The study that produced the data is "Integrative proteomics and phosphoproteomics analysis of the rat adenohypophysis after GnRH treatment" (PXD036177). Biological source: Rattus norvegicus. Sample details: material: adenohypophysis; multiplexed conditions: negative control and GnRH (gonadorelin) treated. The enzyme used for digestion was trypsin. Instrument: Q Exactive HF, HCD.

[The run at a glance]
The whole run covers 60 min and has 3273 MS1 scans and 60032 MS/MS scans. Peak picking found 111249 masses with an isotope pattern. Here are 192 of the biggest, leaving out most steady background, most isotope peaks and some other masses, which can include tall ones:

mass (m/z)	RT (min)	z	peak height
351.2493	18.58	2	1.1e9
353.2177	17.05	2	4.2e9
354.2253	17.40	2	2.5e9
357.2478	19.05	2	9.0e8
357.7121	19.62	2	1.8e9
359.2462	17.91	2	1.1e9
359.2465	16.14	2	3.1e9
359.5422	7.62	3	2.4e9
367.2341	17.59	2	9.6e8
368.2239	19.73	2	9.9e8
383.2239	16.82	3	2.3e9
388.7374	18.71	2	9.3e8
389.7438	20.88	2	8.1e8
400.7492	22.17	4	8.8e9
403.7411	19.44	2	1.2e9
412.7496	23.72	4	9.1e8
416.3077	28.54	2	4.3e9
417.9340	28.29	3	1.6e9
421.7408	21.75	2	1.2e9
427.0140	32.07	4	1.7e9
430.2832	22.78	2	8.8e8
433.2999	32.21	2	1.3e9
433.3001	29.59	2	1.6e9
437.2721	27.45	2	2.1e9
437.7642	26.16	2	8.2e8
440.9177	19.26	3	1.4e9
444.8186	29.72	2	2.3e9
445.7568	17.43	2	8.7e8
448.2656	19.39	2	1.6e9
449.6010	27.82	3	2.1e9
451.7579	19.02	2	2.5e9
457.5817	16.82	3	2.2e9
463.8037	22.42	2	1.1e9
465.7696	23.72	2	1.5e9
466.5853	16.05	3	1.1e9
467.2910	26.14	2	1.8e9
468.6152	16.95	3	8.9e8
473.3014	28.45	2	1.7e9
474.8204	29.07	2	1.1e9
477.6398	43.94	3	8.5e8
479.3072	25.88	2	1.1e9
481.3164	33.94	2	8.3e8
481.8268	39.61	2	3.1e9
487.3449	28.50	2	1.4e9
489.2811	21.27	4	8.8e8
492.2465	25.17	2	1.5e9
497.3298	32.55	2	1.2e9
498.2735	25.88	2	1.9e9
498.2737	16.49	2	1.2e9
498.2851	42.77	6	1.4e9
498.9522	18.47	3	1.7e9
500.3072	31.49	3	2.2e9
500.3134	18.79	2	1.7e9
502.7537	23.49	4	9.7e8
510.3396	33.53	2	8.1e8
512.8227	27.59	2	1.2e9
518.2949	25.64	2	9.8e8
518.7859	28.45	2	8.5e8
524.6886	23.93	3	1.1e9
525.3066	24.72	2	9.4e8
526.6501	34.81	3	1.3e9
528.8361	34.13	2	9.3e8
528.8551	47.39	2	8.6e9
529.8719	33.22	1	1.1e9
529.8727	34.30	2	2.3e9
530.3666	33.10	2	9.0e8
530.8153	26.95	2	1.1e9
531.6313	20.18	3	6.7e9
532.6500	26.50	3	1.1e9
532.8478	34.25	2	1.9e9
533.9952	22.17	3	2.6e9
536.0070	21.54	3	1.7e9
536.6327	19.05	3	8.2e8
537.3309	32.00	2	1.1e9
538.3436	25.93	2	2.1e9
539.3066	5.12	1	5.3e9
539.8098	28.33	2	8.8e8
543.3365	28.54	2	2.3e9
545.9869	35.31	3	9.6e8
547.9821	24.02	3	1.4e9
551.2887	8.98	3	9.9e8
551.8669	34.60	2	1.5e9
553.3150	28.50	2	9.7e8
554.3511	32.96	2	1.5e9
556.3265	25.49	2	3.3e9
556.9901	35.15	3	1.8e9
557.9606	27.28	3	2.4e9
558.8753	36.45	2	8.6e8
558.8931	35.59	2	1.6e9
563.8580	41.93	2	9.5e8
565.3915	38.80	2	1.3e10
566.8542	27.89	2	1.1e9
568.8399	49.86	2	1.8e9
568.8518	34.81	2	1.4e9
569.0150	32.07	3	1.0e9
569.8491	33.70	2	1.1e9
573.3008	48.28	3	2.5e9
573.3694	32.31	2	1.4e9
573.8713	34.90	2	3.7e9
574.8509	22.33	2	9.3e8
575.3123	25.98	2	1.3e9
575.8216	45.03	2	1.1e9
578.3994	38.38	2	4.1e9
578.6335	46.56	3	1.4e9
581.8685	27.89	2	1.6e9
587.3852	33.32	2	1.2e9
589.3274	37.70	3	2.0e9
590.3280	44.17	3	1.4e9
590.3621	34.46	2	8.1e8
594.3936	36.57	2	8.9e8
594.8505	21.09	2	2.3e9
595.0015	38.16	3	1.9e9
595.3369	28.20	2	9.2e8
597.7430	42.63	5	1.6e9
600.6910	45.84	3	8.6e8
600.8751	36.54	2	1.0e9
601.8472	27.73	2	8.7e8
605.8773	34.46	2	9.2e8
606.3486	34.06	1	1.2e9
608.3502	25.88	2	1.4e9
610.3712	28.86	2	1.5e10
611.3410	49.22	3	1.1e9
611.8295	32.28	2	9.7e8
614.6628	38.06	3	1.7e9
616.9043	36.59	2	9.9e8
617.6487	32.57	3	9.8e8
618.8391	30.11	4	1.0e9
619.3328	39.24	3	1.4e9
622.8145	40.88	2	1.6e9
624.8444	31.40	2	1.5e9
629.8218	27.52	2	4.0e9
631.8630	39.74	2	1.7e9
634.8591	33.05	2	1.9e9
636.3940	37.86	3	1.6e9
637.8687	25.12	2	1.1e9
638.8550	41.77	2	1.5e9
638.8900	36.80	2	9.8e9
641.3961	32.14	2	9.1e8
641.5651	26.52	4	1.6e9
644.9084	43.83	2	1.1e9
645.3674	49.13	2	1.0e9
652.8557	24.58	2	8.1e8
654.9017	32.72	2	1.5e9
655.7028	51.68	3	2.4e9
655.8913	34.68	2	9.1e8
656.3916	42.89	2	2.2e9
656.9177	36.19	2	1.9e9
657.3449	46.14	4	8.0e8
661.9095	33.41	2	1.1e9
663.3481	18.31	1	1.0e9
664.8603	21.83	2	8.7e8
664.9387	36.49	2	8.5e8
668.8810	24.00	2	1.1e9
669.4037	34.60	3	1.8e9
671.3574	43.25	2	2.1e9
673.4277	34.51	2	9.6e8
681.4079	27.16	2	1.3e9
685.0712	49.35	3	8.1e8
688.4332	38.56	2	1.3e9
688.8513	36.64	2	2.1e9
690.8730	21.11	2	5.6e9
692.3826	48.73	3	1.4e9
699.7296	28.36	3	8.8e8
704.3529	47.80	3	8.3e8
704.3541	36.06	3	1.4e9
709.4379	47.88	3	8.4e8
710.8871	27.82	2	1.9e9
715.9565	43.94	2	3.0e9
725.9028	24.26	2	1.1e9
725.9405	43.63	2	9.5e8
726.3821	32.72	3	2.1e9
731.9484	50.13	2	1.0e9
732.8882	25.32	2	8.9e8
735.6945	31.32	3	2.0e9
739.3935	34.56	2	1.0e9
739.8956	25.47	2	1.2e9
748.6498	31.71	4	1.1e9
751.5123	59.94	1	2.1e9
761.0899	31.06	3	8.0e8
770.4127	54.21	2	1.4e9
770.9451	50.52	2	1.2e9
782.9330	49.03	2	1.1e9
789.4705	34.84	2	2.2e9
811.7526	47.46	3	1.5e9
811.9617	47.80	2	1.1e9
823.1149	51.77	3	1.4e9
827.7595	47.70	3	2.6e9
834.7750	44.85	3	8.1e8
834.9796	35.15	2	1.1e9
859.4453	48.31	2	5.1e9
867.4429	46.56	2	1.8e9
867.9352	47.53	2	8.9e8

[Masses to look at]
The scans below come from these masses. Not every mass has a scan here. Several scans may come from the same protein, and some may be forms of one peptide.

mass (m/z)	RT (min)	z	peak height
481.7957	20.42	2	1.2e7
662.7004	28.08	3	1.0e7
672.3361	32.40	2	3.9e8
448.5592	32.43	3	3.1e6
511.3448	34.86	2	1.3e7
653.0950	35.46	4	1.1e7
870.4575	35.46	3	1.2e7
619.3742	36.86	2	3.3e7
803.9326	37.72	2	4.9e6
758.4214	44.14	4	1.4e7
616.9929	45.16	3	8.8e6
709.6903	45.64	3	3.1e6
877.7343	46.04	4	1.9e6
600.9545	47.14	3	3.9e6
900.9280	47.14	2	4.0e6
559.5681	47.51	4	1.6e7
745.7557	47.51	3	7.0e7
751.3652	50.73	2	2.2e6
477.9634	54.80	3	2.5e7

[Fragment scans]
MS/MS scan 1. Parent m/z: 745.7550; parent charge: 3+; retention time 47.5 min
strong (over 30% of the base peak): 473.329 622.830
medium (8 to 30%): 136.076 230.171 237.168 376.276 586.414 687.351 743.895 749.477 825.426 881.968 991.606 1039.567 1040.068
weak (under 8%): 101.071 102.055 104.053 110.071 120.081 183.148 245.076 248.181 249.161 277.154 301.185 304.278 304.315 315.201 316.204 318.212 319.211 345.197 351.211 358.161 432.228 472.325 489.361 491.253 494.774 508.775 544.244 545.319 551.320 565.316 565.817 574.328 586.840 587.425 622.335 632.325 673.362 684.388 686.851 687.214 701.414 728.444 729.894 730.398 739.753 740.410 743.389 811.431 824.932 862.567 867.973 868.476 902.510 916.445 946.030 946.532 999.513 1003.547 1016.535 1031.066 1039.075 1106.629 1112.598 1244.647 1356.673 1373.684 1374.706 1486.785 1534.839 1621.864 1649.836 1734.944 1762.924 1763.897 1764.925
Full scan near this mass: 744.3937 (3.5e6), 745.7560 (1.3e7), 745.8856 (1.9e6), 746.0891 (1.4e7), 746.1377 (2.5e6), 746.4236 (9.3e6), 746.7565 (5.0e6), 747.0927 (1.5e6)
Likeliest peptide: [TMT6plex]-DSLRPSMIDELYLPK[TMT6plex] 0.99
Protein: Serine protease inhibitor A3N (Serpina3n, P09006)
Peak assignments: 473.329: y2; 622.830: b9^2+; 687.351: b10^2+; 825.426: b12^2+; 743.895: b11^2+; 376.276: y1; 586.414: y3; 230.171: cleaved tag; 881.968: b13^2+; 136.076: immonium Y; 749.477: y4; 237.168: y2^2+; 991.606: y6; 684.388: b4-17; 345.197: b1; 862.567: y5; 351.211: b4^2+; 946.532: y14^2+ isotope; 1373.684: b10; 868.476: b6-17; 1244.647: b9; 1762.924: b13; 249.161: int LY-28; 739.753: prec-18^3+; 1649.836: b12; 508.775: b7^2+; 1486.785: b11; 946.030: y14^2+; 999.513: b7-17; 701.414: b4; 1106.629: y7; 565.817: b8^2+ isotope; 277.154: int LY; 565.316: b8^2+; 1356.673: b10-17; 102.055: immonium E; 245.076: int DE; 544.244: int PSMID; 104.053: immonium M; 545.319: b3; 358.161: int IDE; 432.228: b2; 1534.839: y11; 902.510: y13^2+; 1112.598: b8-17; 1016.535: b7

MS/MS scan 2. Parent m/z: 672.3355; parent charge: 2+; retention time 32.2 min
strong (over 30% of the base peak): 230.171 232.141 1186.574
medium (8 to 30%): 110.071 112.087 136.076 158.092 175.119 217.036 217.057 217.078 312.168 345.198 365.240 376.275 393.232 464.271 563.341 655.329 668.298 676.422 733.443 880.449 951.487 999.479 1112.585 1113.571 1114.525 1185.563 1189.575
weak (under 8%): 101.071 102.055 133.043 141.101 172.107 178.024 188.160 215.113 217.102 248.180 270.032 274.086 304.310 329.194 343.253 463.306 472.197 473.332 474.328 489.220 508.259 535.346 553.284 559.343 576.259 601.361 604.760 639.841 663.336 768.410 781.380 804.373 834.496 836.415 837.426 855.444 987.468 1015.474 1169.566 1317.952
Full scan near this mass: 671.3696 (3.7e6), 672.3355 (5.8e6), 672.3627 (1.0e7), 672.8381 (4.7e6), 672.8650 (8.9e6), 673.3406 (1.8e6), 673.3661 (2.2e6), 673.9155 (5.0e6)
Likeliest peptide: [TMT6plex]-DYFISC[Carbamidomethyl]PGR 0.99
Protein: Hemopexin (Hpx, P20059)
Peak assignments: 232.141: y2; 230.171: cleaved tag; 175.119: y1; 312.168: y3-17; 345.198: b1; 999.479: y8; 655.329: b3; 158.092: y1-17; 112.087: immonium R-17; 136.076: immonium Y; 133.043: immonium C(cam); 768.410: b4; 855.444: b5; 329.194: y3; 837.426: b5-18; 836.415: y7; 215.113: y2-17; 508.259: b2; 1015.474: b6; 663.336: prec-18^2+; 1169.566: b8; 576.259: y5; 472.197: y4-17; 489.220: y4

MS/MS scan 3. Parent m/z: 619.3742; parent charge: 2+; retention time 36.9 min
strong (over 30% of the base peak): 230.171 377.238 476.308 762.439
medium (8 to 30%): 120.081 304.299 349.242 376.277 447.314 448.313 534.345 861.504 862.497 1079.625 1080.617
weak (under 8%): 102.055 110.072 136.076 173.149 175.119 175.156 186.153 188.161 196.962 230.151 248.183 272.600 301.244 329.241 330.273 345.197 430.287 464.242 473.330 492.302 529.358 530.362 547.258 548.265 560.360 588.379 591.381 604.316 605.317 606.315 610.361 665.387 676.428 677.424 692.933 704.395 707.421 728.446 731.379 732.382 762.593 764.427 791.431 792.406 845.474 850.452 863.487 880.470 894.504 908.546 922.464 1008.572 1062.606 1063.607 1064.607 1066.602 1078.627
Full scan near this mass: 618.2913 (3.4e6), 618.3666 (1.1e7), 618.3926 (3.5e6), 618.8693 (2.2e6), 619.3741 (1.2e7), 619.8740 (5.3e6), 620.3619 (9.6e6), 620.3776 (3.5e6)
Likeliest peptide: [TMT6plex]-FVPMSAK[TMT6plex] 0.99
Protein: Serine protease inhibitor A3N (Serpina3n, P09006)
Peak assignments: 230.171: cleaved tag; 762.439: y5; 377.238: b1; 476.308: b2; 376.277: y1; 448.313: a2; 861.504: y6; 534.345: y3; 349.242: a1; 120.081: immonium F; 447.314: y2; 665.387: y4; 610.361: prec-18^2+; 704.395: b4; 430.287: y2-17; 791.431: b5

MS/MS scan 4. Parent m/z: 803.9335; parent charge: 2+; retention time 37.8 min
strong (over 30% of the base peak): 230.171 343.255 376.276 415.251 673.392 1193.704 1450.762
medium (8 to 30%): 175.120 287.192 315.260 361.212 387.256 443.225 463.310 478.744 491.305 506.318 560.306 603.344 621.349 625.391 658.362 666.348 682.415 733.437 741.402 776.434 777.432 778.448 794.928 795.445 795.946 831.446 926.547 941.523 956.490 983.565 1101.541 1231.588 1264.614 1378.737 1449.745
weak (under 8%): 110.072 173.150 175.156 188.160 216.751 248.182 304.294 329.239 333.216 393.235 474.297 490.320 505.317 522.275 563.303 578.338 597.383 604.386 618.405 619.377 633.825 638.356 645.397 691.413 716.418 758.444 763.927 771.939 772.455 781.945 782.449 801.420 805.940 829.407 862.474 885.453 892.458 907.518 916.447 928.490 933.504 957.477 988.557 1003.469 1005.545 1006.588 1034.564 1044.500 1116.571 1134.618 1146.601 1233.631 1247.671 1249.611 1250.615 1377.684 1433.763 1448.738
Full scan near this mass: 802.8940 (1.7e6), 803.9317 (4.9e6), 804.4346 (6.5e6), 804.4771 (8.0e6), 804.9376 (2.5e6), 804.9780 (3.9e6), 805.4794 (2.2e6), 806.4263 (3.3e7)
Likeliest peptide: [TMT6plex]-LYC[Carbamidomethyl]YSSIDK[TMT6plex] 0.99
Protein: Hemopexin (Hpx, P20059)
Peak assignments: 230.171: cleaved tag; 376.276: y1; 343.255: b1; 778.448: y5; 506.318: b2; 1231.588: b8; 1264.614: y8; 491.305: y2; 315.260: a1; 1101.541: y7; 794.928: prec-18^2+; 941.523: y6; 666.348: b3; 1003.469: b6; 829.407: b4; 691.413: y4; 604.386: y3; 1116.571: b7; 638.356: a3; 916.447: b5; 801.420: a4

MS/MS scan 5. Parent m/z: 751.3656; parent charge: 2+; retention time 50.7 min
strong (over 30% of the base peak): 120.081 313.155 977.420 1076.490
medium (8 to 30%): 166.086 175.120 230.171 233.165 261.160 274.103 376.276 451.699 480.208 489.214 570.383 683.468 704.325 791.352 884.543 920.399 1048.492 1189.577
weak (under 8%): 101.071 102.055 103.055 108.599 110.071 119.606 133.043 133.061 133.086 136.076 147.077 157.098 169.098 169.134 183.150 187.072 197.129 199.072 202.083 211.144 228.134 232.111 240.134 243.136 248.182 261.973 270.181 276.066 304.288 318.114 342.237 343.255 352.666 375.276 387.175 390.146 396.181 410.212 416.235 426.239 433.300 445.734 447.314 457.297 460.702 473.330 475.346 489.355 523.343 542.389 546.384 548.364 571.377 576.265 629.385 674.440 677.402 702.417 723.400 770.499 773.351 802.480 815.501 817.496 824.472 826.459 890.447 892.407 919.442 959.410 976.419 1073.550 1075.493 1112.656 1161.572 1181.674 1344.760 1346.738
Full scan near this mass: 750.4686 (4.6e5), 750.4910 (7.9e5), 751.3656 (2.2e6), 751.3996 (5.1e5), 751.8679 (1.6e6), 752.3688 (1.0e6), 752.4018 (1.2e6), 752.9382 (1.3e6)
Likeliest peptide: [TMT6plex]-GEC[Carbamidomethyl]QSEGVLFF 0.99
Protein: Hemopexin (Hpx, P20059)
Peak assignments: 120.081: immonium F; 977.420: b7; 1076.490: b8; 313.155: y2; 1189.577: b9; 233.165: int LF-28; 704.325: b4; 230.171: cleaved tag; 1048.492: a8; 920.399: b6; 261.160: int LF; 791.352: b5; 166.086: y1; 274.103: int SEG; 102.055: immonium E; 576.265: b3; 133.043: immonium C(cam); 416.235: b2; 187.072: int EG; 101.071: immonium Q; 773.351: b5-18; 892.407: a6; 270.181: int GVL; 157.098: int GV; 1161.572: a9; 426.239: y3; 959.410: b7-18

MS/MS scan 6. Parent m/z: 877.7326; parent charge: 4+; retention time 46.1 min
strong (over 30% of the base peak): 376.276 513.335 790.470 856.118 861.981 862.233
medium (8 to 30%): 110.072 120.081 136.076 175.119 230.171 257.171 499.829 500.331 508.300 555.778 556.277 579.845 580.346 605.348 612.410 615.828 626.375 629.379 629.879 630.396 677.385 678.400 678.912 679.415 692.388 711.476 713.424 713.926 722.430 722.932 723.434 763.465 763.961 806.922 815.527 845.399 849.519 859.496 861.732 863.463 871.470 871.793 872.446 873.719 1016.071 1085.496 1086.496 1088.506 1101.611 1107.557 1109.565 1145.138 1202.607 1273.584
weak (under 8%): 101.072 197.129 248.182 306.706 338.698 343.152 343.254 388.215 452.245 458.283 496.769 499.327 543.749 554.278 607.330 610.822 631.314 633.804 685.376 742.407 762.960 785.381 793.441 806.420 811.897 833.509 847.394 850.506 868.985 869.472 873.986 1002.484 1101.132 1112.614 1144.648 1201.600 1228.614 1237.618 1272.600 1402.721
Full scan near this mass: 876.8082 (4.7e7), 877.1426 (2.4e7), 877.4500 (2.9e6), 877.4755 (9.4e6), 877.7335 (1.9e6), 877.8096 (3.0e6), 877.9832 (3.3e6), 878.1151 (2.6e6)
Likeliest peptide: [TMT6plex]-EVFSTQADLSGITGDK[TMT6plex]DLM[Oxidation]VSQVVHK[TMT6plex] 0.90
Protein: Serine protease inhibitor A3N (Serpina3n, P09006)
Peak assignments: 376.276: y1; 513.335: y2; 862.233: prec-64^4+ 2nd isotope; 861.981: prec-64^4+ isotope; 230.171: cleaved tag; 861.732: prec-64^4+; 612.410: y3; 1107.557: b8; 257.171: y2^2+; 110.072: immonium H; 605.348: b3; 120.081: immonium F; 692.388: b4; 711.476: y4; 1016.071: y14^2+; 101.072: immonium Q; 793.441: b5; 1101.132: y16^2+; 306.706: y3^2+; 1144.648: y17^2+; 458.283: b2

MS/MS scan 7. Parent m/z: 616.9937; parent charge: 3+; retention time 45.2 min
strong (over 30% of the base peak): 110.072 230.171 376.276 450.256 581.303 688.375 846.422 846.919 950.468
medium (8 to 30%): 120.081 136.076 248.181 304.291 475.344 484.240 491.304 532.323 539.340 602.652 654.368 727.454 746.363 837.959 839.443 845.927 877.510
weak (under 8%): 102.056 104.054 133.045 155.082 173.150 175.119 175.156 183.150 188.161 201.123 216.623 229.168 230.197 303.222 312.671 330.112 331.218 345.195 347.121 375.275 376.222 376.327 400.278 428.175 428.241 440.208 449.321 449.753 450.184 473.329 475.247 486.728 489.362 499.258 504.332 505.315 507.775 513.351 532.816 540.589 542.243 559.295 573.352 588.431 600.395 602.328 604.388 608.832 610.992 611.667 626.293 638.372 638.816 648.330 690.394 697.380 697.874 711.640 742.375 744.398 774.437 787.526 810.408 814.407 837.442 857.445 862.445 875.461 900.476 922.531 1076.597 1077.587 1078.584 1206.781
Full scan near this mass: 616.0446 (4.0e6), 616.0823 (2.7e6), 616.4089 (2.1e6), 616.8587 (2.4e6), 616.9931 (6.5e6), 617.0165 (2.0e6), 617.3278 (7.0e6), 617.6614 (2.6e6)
Likeliest peptide: [TMT6plex]-TLEDFDLGTTEK[TMT6plex] with a sodium ion in place of a proton (+21.982 Da) (unlocalised) 0.90
Protein: Citramalyl-CoA lyase, mitochondrial (Clybl, Q5I0K3)
Peak assignments: 376.276: y1; 230.171: cleaved tag; 688.375: b4; 581.303: y8^2+; 120.081: immonium F; 877.510: y6; 102.056: immonium E; 505.315: y2; 331.218: b1; 638.816: y9^2+; 573.352: b3; 610.992: prec-18^3+; 690.394: y4-17; 499.258: y7-17^2+; 303.222: a1; 507.775: y7^2+

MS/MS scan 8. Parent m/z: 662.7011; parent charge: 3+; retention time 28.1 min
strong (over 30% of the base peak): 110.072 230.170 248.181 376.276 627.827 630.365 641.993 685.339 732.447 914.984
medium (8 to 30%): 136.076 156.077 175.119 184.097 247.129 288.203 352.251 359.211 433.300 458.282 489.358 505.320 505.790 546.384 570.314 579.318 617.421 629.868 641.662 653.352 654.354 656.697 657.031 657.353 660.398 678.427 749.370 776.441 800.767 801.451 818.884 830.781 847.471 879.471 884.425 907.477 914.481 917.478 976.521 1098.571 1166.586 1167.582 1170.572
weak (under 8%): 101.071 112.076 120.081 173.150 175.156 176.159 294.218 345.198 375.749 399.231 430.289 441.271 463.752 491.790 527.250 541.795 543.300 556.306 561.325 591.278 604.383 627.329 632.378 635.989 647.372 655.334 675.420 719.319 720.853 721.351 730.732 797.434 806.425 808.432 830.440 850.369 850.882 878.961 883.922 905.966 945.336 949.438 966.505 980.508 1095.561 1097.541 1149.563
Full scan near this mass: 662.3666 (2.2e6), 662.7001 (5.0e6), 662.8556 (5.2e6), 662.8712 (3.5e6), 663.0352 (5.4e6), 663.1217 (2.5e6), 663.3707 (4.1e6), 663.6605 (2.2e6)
Likeliest peptide: [TMT6plex]-K[TMT6plex]YMEEN[Deamidated]DQLK[TMT6plex] 0.99
Protein: B-cell receptor-associated protein (Bcap31, A0A0G2JXK2)
Peak assignments: 627.827: b6^2+; 230.170: cleaved tag; 376.276: y1; 732.447: y4; 685.339: b7^2+; 657.031: prec-17^3+; 617.421: y3; 570.314: b5^2+; 505.790: b4^2+; 847.471: y5; 656.697: prec-18^3+; 489.358: y2; 749.370: b8^2+; 136.076: immonium Y; 976.521: y6; 441.271: b3^2+; 294.218: b1^2+; 101.071: immonium Q; 375.749: b2^2+; 830.440: y5-17

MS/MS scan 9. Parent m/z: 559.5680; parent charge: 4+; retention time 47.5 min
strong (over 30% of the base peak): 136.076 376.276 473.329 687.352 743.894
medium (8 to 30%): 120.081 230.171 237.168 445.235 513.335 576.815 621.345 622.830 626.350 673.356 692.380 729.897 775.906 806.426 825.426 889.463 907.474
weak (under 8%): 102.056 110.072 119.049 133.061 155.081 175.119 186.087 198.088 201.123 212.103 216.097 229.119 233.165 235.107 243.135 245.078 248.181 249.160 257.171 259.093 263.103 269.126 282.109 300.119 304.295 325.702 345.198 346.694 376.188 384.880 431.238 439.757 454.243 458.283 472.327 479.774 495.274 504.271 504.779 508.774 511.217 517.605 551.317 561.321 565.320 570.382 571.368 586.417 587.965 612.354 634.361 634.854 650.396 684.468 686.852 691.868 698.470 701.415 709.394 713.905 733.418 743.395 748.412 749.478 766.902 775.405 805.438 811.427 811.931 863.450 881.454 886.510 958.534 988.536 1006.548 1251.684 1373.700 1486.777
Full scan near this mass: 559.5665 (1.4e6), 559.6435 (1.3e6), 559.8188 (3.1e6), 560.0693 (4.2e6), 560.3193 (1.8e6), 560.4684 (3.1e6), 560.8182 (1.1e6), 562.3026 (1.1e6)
Same neutral mass as scan 1, at another charge and at about the same time. Shared peaks include scan 1's b11, b11^2+, b12^2+, y1, y2, y2^2+, y3 and y4.
Likeliest peptide: [TMT6plex]-DSLRPSMIDELYLPK[TMT6plex] 0.99
Protein: Serine protease inhibitor A3N (Serpina3n, P09006)
Peak assignments: 473.329: y2; 687.352: b10^2+; 136.076: immonium Y; 743.894: b11^2+; 376.276: y1; 237.168: y2^2+; 622.830: b9^2+; 825.426: b12^2+; 230.171: cleaved tag; 586.417: y3; 102.056: immonium E; 1373.700: b10; 1486.777: b11; 345.198: b1; 749.478: y4; 565.320: b8^2+; 229.119: int ID; 245.078: int DE; 201.123: int SL; 508.774: b7^2+; 701.415: b4; 243.135: int EL

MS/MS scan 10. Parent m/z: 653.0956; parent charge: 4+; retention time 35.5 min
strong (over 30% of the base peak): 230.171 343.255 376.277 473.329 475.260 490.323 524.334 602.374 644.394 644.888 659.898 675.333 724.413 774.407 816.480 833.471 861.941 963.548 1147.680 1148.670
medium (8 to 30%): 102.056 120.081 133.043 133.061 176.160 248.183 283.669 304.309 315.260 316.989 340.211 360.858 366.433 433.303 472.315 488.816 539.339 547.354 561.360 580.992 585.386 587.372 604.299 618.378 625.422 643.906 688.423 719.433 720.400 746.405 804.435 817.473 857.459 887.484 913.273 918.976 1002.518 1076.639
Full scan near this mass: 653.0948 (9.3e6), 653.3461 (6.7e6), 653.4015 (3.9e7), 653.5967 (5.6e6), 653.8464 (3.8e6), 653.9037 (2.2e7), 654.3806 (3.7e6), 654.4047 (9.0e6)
Likeliest peptide: [TMT6plex]-VDC[Carbamidomethyl]AVLDC[Carbamidomethyl]EDGVAENK[TMT6plex]K[TMT6plex] 0.98
Protein: Citramalyl-CoA lyase, mitochondrial (Clybl, Q5I0K3)
Peak assignments: 230.171: cleaved tag; 774.407: b5; 675.333: b4; 524.334: y5^2+; 602.374: y7^2+; 376.277: y1; 659.898: y8^2+; 861.941: y11^2+; 724.413: y9^2+; 887.484: b6; 1002.518: b7; 604.299: b3; 488.816: y4^2+; 804.435: y10^2+; 133.043: immonium C(cam); 746.405: a5; 102.056: immonium E
Probably co-isolated: [TMT6plex]-LFGATNPK[TMT6plex], 2+, precursor 653.40. Ions: 473.329: y2; 490.323: b2; 587.372: y3; 688.423: y4; 719.433: b5; 816.480: y6; 833.471: b6; 963.548: y7

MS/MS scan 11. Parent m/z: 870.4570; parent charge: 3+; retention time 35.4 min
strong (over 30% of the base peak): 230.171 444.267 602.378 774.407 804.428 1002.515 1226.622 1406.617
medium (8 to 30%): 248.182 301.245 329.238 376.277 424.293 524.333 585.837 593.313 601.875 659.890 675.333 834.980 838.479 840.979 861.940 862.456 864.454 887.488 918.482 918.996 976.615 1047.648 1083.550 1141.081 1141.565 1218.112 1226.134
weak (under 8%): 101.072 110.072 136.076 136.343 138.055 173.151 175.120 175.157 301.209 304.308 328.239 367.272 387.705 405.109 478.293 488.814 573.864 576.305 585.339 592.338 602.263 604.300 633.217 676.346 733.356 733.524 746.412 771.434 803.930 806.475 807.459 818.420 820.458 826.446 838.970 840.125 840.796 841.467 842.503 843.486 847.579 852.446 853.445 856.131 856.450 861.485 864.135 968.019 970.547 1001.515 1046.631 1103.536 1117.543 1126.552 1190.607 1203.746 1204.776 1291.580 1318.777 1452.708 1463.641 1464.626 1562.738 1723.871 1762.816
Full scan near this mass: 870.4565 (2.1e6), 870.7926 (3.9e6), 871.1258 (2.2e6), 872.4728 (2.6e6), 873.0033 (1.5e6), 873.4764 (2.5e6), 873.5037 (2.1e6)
The same neutral mass as scan 10, in a different charge state and at about the same time. Recurring here: scan 10's b7, y1, y4^2+, y5^2+, y7^2+, y8^2+, y10^2+ and y11^2+.
Likeliest peptide: [TMT6plex]-VDC[Carbamidomethyl]AVLDC[Carbamidomethyl]EDGVAENK[TMT6plex]K[TMT6plex] 0.99
Protein: Citramalyl-CoA lyase, mitochondrial (Clybl, Q5I0K3)
Peak assignments: 602.378: y7^2+; 230.171: cleaved tag; 774.407: b5; 444.267: b2; 1002.515: b7; 804.428: y10^2+; 1406.617: b10; 1047.648: y5; 864.454: prec-18^3+; 376.277: y1; 524.333: y5^2+; 329.238: b1; 887.488: b6; 424.293: y3^2+; 675.333: b4; 1083.550: y15^2+; 861.940: y11^2+; 918.482: y12^2+; 976.615: y4; 659.890: y8^2+; 1141.081: y16^2+; 301.245: a1; 1203.746: y7; 604.300: b3; 968.019: y13^2+; 847.579: y3; 488.814: y4^2+; 1117.543: b16^2+; 746.412: a5; 367.272: y2^2+; 1463.641: b11; 405.109: int DC[Carbamidomethyl]E; 1291.580: b9; 573.864: y6^2+; 576.305: a3; 1318.777: y8

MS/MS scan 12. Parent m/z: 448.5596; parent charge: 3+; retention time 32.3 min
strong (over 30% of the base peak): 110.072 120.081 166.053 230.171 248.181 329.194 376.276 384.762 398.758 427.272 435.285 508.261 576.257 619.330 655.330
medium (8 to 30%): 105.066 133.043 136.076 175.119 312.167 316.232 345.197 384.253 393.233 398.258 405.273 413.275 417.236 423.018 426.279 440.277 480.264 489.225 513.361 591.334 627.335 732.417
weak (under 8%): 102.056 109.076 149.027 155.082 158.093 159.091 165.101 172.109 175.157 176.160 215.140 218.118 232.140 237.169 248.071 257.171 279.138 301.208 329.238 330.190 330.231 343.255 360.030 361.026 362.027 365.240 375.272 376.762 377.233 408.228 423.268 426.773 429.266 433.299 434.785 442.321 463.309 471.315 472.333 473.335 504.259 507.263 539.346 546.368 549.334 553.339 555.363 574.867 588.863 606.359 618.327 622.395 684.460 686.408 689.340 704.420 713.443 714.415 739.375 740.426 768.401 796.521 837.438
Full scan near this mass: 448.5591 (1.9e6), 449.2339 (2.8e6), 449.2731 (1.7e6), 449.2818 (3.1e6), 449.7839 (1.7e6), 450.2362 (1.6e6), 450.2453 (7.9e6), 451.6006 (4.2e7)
Same neutral mass as scan 2, in a different charge state and at about the same time. The peaks in common include scan 2's b1, b2, b3, y1, y2, y3, y4 and y5.
Likeliest peptide: [TMT6plex]-DYFISC[Carbamidomethyl]PGR 0.99
Protein: Hemopexin (Hpx, P20059)
Peak assignments: 576.257: y5; 655.330: b3; 508.261: b2; 120.081: immonium F; 329.194: y3; 230.171: cleaved tag; 175.119: y1; 345.197: b1; 312.167: y3-17; 627.335: a3; 489.225: y4; 480.264: a2; 136.076: immonium Y; 133.043: immonium C(cam); 689.340: y6; 837.438: b5-18; 158.093: y1-17; 232.140: y2; 165.101: y3^2+

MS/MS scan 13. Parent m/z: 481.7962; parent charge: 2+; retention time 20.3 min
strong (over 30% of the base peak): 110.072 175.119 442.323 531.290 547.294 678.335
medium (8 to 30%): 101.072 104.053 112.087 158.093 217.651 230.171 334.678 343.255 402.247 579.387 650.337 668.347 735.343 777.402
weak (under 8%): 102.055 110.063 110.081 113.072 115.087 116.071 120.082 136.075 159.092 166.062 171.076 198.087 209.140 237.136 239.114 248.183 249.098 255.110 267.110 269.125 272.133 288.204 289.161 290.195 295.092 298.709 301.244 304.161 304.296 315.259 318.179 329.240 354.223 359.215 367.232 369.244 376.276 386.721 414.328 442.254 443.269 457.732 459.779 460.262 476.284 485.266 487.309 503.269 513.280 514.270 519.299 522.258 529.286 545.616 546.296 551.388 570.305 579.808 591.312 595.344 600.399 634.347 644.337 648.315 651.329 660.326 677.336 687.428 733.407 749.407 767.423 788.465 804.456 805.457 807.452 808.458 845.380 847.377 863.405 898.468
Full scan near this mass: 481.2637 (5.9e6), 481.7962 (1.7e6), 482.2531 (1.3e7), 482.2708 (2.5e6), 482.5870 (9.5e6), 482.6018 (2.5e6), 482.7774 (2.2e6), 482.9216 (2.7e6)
Likeliest peptide: [TMT6plex]-VTGLSTR 0.85
Protein: Zinc fingers and homeoboxes protein 3 (Zhx3, Q80Z36)
Peak assignments: 175.119: y1; 230.171: cleaved tag; 158.093: y1-17; 112.087: immonium R-17; 476.284: y4; 634.347: y6; 329.240: b1; 687.428: b5; 487.309: b3; 301.244: a1; 788.465: b6; 600.399: b4
Probably co-isolated: [TMT6plex]-IVHQSTGWER, 3+, precursor 481.26. Ions: 304.161: y2; 442.323: b2; 579.387: b3; 648.315: y5; 735.343: y6; 863.405: y7

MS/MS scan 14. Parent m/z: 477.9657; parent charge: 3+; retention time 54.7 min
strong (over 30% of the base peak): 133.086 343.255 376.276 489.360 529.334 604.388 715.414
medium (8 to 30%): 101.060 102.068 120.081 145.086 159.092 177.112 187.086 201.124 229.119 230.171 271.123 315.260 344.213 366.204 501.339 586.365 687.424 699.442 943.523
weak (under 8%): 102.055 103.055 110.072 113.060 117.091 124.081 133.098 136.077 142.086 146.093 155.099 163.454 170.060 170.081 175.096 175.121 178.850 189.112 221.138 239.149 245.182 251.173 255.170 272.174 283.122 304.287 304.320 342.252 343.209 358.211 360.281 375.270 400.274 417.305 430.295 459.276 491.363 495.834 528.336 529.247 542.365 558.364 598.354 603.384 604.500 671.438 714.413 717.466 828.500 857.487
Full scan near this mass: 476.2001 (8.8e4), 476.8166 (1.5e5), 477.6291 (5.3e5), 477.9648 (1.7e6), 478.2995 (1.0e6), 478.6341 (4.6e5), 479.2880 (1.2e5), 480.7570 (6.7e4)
Likeliest peptide: [TMT6plex]-LWWLDLK[TMT6plex] 0.99
Protein: Hemopexin (Hpx, P20059)
Peak assignments: 376.276: y1; 604.388: y3; 529.334: b2; 489.360: y2; 715.414: b3; 343.255: b1; 230.171: cleaved tag; 159.092: immonium W; 201.124: int LD-28; 687.424: a3; 943.523: b5; 229.119: int LD; 501.339: a2; 315.260: a1; 717.466: y4; 828.500: b4; 245.182: y2^2+

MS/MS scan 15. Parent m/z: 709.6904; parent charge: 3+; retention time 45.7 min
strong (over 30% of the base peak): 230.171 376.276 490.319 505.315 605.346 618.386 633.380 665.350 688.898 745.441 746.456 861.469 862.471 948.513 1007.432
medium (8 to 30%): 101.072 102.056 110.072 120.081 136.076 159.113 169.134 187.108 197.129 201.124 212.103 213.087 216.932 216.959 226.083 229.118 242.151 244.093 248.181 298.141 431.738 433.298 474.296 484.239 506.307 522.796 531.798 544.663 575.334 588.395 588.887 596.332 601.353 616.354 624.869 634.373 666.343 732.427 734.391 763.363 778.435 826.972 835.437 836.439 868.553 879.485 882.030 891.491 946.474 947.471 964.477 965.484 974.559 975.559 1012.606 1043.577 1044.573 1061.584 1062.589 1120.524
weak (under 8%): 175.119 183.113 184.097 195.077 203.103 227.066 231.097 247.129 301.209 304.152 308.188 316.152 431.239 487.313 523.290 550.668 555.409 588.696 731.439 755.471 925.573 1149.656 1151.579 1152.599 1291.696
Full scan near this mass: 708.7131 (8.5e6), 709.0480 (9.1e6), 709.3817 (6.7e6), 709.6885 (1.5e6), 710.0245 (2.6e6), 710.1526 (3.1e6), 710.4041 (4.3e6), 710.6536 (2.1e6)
Likeliest peptide: [TMT6plex]-MLC[Carbamidomethyl]EEDLQTLC[Carbamidomethyl]EK[TMT6plex] 0.99
Protein: Zinc fingers and homeoboxes protein 3 (Zhx3, Q80Z36)
Peak assignments: 376.276: y1; 505.315: y2; 230.171: cleaved tag; 861.469: y5-18; 665.350: y3; 1007.432: b6; 101.072: immonium Q; 102.056: immonium E; 778.435: y4; 474.296: b2; 879.485: y5; 1120.524: b7; 763.363: b4; 487.313: y2-18; 431.239: y5-18^2+

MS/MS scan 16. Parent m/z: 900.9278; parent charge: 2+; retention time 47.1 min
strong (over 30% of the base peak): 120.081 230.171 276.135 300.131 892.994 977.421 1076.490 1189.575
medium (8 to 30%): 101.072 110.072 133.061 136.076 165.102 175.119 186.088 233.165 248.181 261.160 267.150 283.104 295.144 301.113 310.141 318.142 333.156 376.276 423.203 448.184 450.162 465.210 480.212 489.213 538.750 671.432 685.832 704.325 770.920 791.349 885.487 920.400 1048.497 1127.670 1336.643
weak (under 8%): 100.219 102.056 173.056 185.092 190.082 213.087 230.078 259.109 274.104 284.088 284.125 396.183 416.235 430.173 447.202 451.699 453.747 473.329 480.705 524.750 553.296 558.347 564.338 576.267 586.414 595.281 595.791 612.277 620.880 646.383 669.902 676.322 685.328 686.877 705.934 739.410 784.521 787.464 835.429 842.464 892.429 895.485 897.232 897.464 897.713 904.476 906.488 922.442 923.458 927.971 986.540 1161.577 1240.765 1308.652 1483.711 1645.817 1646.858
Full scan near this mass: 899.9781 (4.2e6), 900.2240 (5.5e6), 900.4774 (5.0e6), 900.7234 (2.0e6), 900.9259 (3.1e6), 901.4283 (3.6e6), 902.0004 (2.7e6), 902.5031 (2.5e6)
Compared with scan 5, this peptide measures about 299.12 Da heavier. Recurring here: that scan's b2, b3, b4, b5, b6, b7, b8 and b9. Moved by the same mass: that scan's y1 to 465.210 (y4 here), y2 to 612.277 (y5 here).
Likeliest peptide: [TMT6plex]-GEC[Carbamidomethyl]QSEGVLFFQGN 0.99
Protein: Hemopexin (Hpx, P20059)
Peak assignments: 120.081: immonium F; 1076.490: b8; 1189.575: b9; 977.421: b7; 276.135: int FQ; 300.131: y3-18; 230.171: cleaved tag; 133.061: y1; 1336.643: b10; 318.142: y3; 920.400: b6; 704.325: b4; 267.150: int FF-28; 1048.497: a8; 101.072: immonium Q; 301.113: y3-17; 465.210: y4; 295.144: int FF; 261.160: int LF; 333.156: int FQG; 448.184: y4-17; 186.088: int QG; 791.349: b5; 233.165: int LF-28; 423.203: int FFQ; 1308.652: a10; 1483.711: b11; 576.267: b3; 416.235: b2; 190.082: y2; 173.056: y2-17; 1161.577: a9; 612.277: y5; 274.104: int SEG; 447.202: y4-18; 102.056: immonium E

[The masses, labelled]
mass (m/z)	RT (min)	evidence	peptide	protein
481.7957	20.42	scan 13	[TMT6plex]-VTGLSTR	Zhx3
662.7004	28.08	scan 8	[TMT6plex]-K[TMT6plex]YMEEN[Deamidated]DQLK[TMT6plex]	Bcap31
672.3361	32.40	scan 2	[TMT6plex]-DYFISC[Carbamidomethyl]PGR	Hpx
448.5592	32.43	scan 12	[TMT6plex]-DYFISC[Carbamidomethyl]PGR	Hpx
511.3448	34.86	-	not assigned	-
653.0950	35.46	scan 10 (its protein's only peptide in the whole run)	[TMT6plex]-VDC[Carbamidomethyl]AVLDC[Carbamidomethyl]EDGVAENK[TMT6plex]K[TMT6plex]	Clybl (rests on one peptide)
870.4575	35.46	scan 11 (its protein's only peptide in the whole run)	[TMT6plex]-VDC[Carbamidomethyl]AVLDC[Carbamidomethyl]EDGVAENK[TMT6plex]K[TMT6plex]	Clybl (rests on one peptide)
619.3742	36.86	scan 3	[TMT6plex]-FVPMSAK[TMT6plex]	Serpina3n
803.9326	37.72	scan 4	[TMT6plex]-LYC[Carbamidomethyl]YSSIDK[TMT6plex]	Hpx
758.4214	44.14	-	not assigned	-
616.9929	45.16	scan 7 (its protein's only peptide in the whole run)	[TMT6plex]-TLEDFDLGTTEK[TMT6plex] and a sodium ion in place of a proton (+21.982 Da), position not fixed by the fragments	Clybl (rests on one peptide)
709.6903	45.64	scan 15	[TMT6plex]-MLC[Carbamidomethyl]EEDLQTLC[Carbamidomethyl]EK[TMT6plex]	Zhx3
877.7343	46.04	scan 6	[TMT6plex]-EVFSTQADLSGITGDK[TMT6plex]DLM[Oxidation]VSQVVHK[TMT6plex]	Serpina3n
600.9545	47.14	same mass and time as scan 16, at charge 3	[TMT6plex]-GEC[Carbamidomethyl]QSEGVLFFQGN	Hpx
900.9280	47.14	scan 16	[TMT6plex]-GEC[Carbamidomethyl]QSEGVLFFQGN	Hpx
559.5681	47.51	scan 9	[TMT6plex]-DSLRPSMIDELYLPK[TMT6plex]	Serpina3n
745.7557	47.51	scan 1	[TMT6plex]-DSLRPSMIDELYLPK[TMT6plex]	Serpina3n
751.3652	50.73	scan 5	[TMT6plex]-GEC[Carbamidomethyl]QSEGVLFF	Hpx
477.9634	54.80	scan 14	[TMT6plex]-LWWLDLK[TMT6plex]	Hpx

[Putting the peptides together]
- Scans 1, 3, 6 and 9: 3 peptides of Serine protease inhibitor A3N (Serpina3n, P09006). These scans cover residues 299-313, 333-358 and 378-384 of its 418 residues.
- Scans 2, 4, 5, 12, 14 and 16: 5 peptides of Hemopexin (Hpx, P20059). These scans cover residues 151-164, 225-233, 378-384 and 431-439 of its 460 residues.
- Scans 7, 10 and 11: 2 peptides of Citramalyl-CoA lyase, mitochondrial (Clybl, Q5I0K3). These scans cover residues 65-81 and 91-102 of its 338 residues.
- Scans 13 and 15: 2 peptides of Zinc fingers and homeoboxes protein 3 (Zhx3, Q80Z36). These scans cover residues 523-529 and 854-866 of its 951 residues.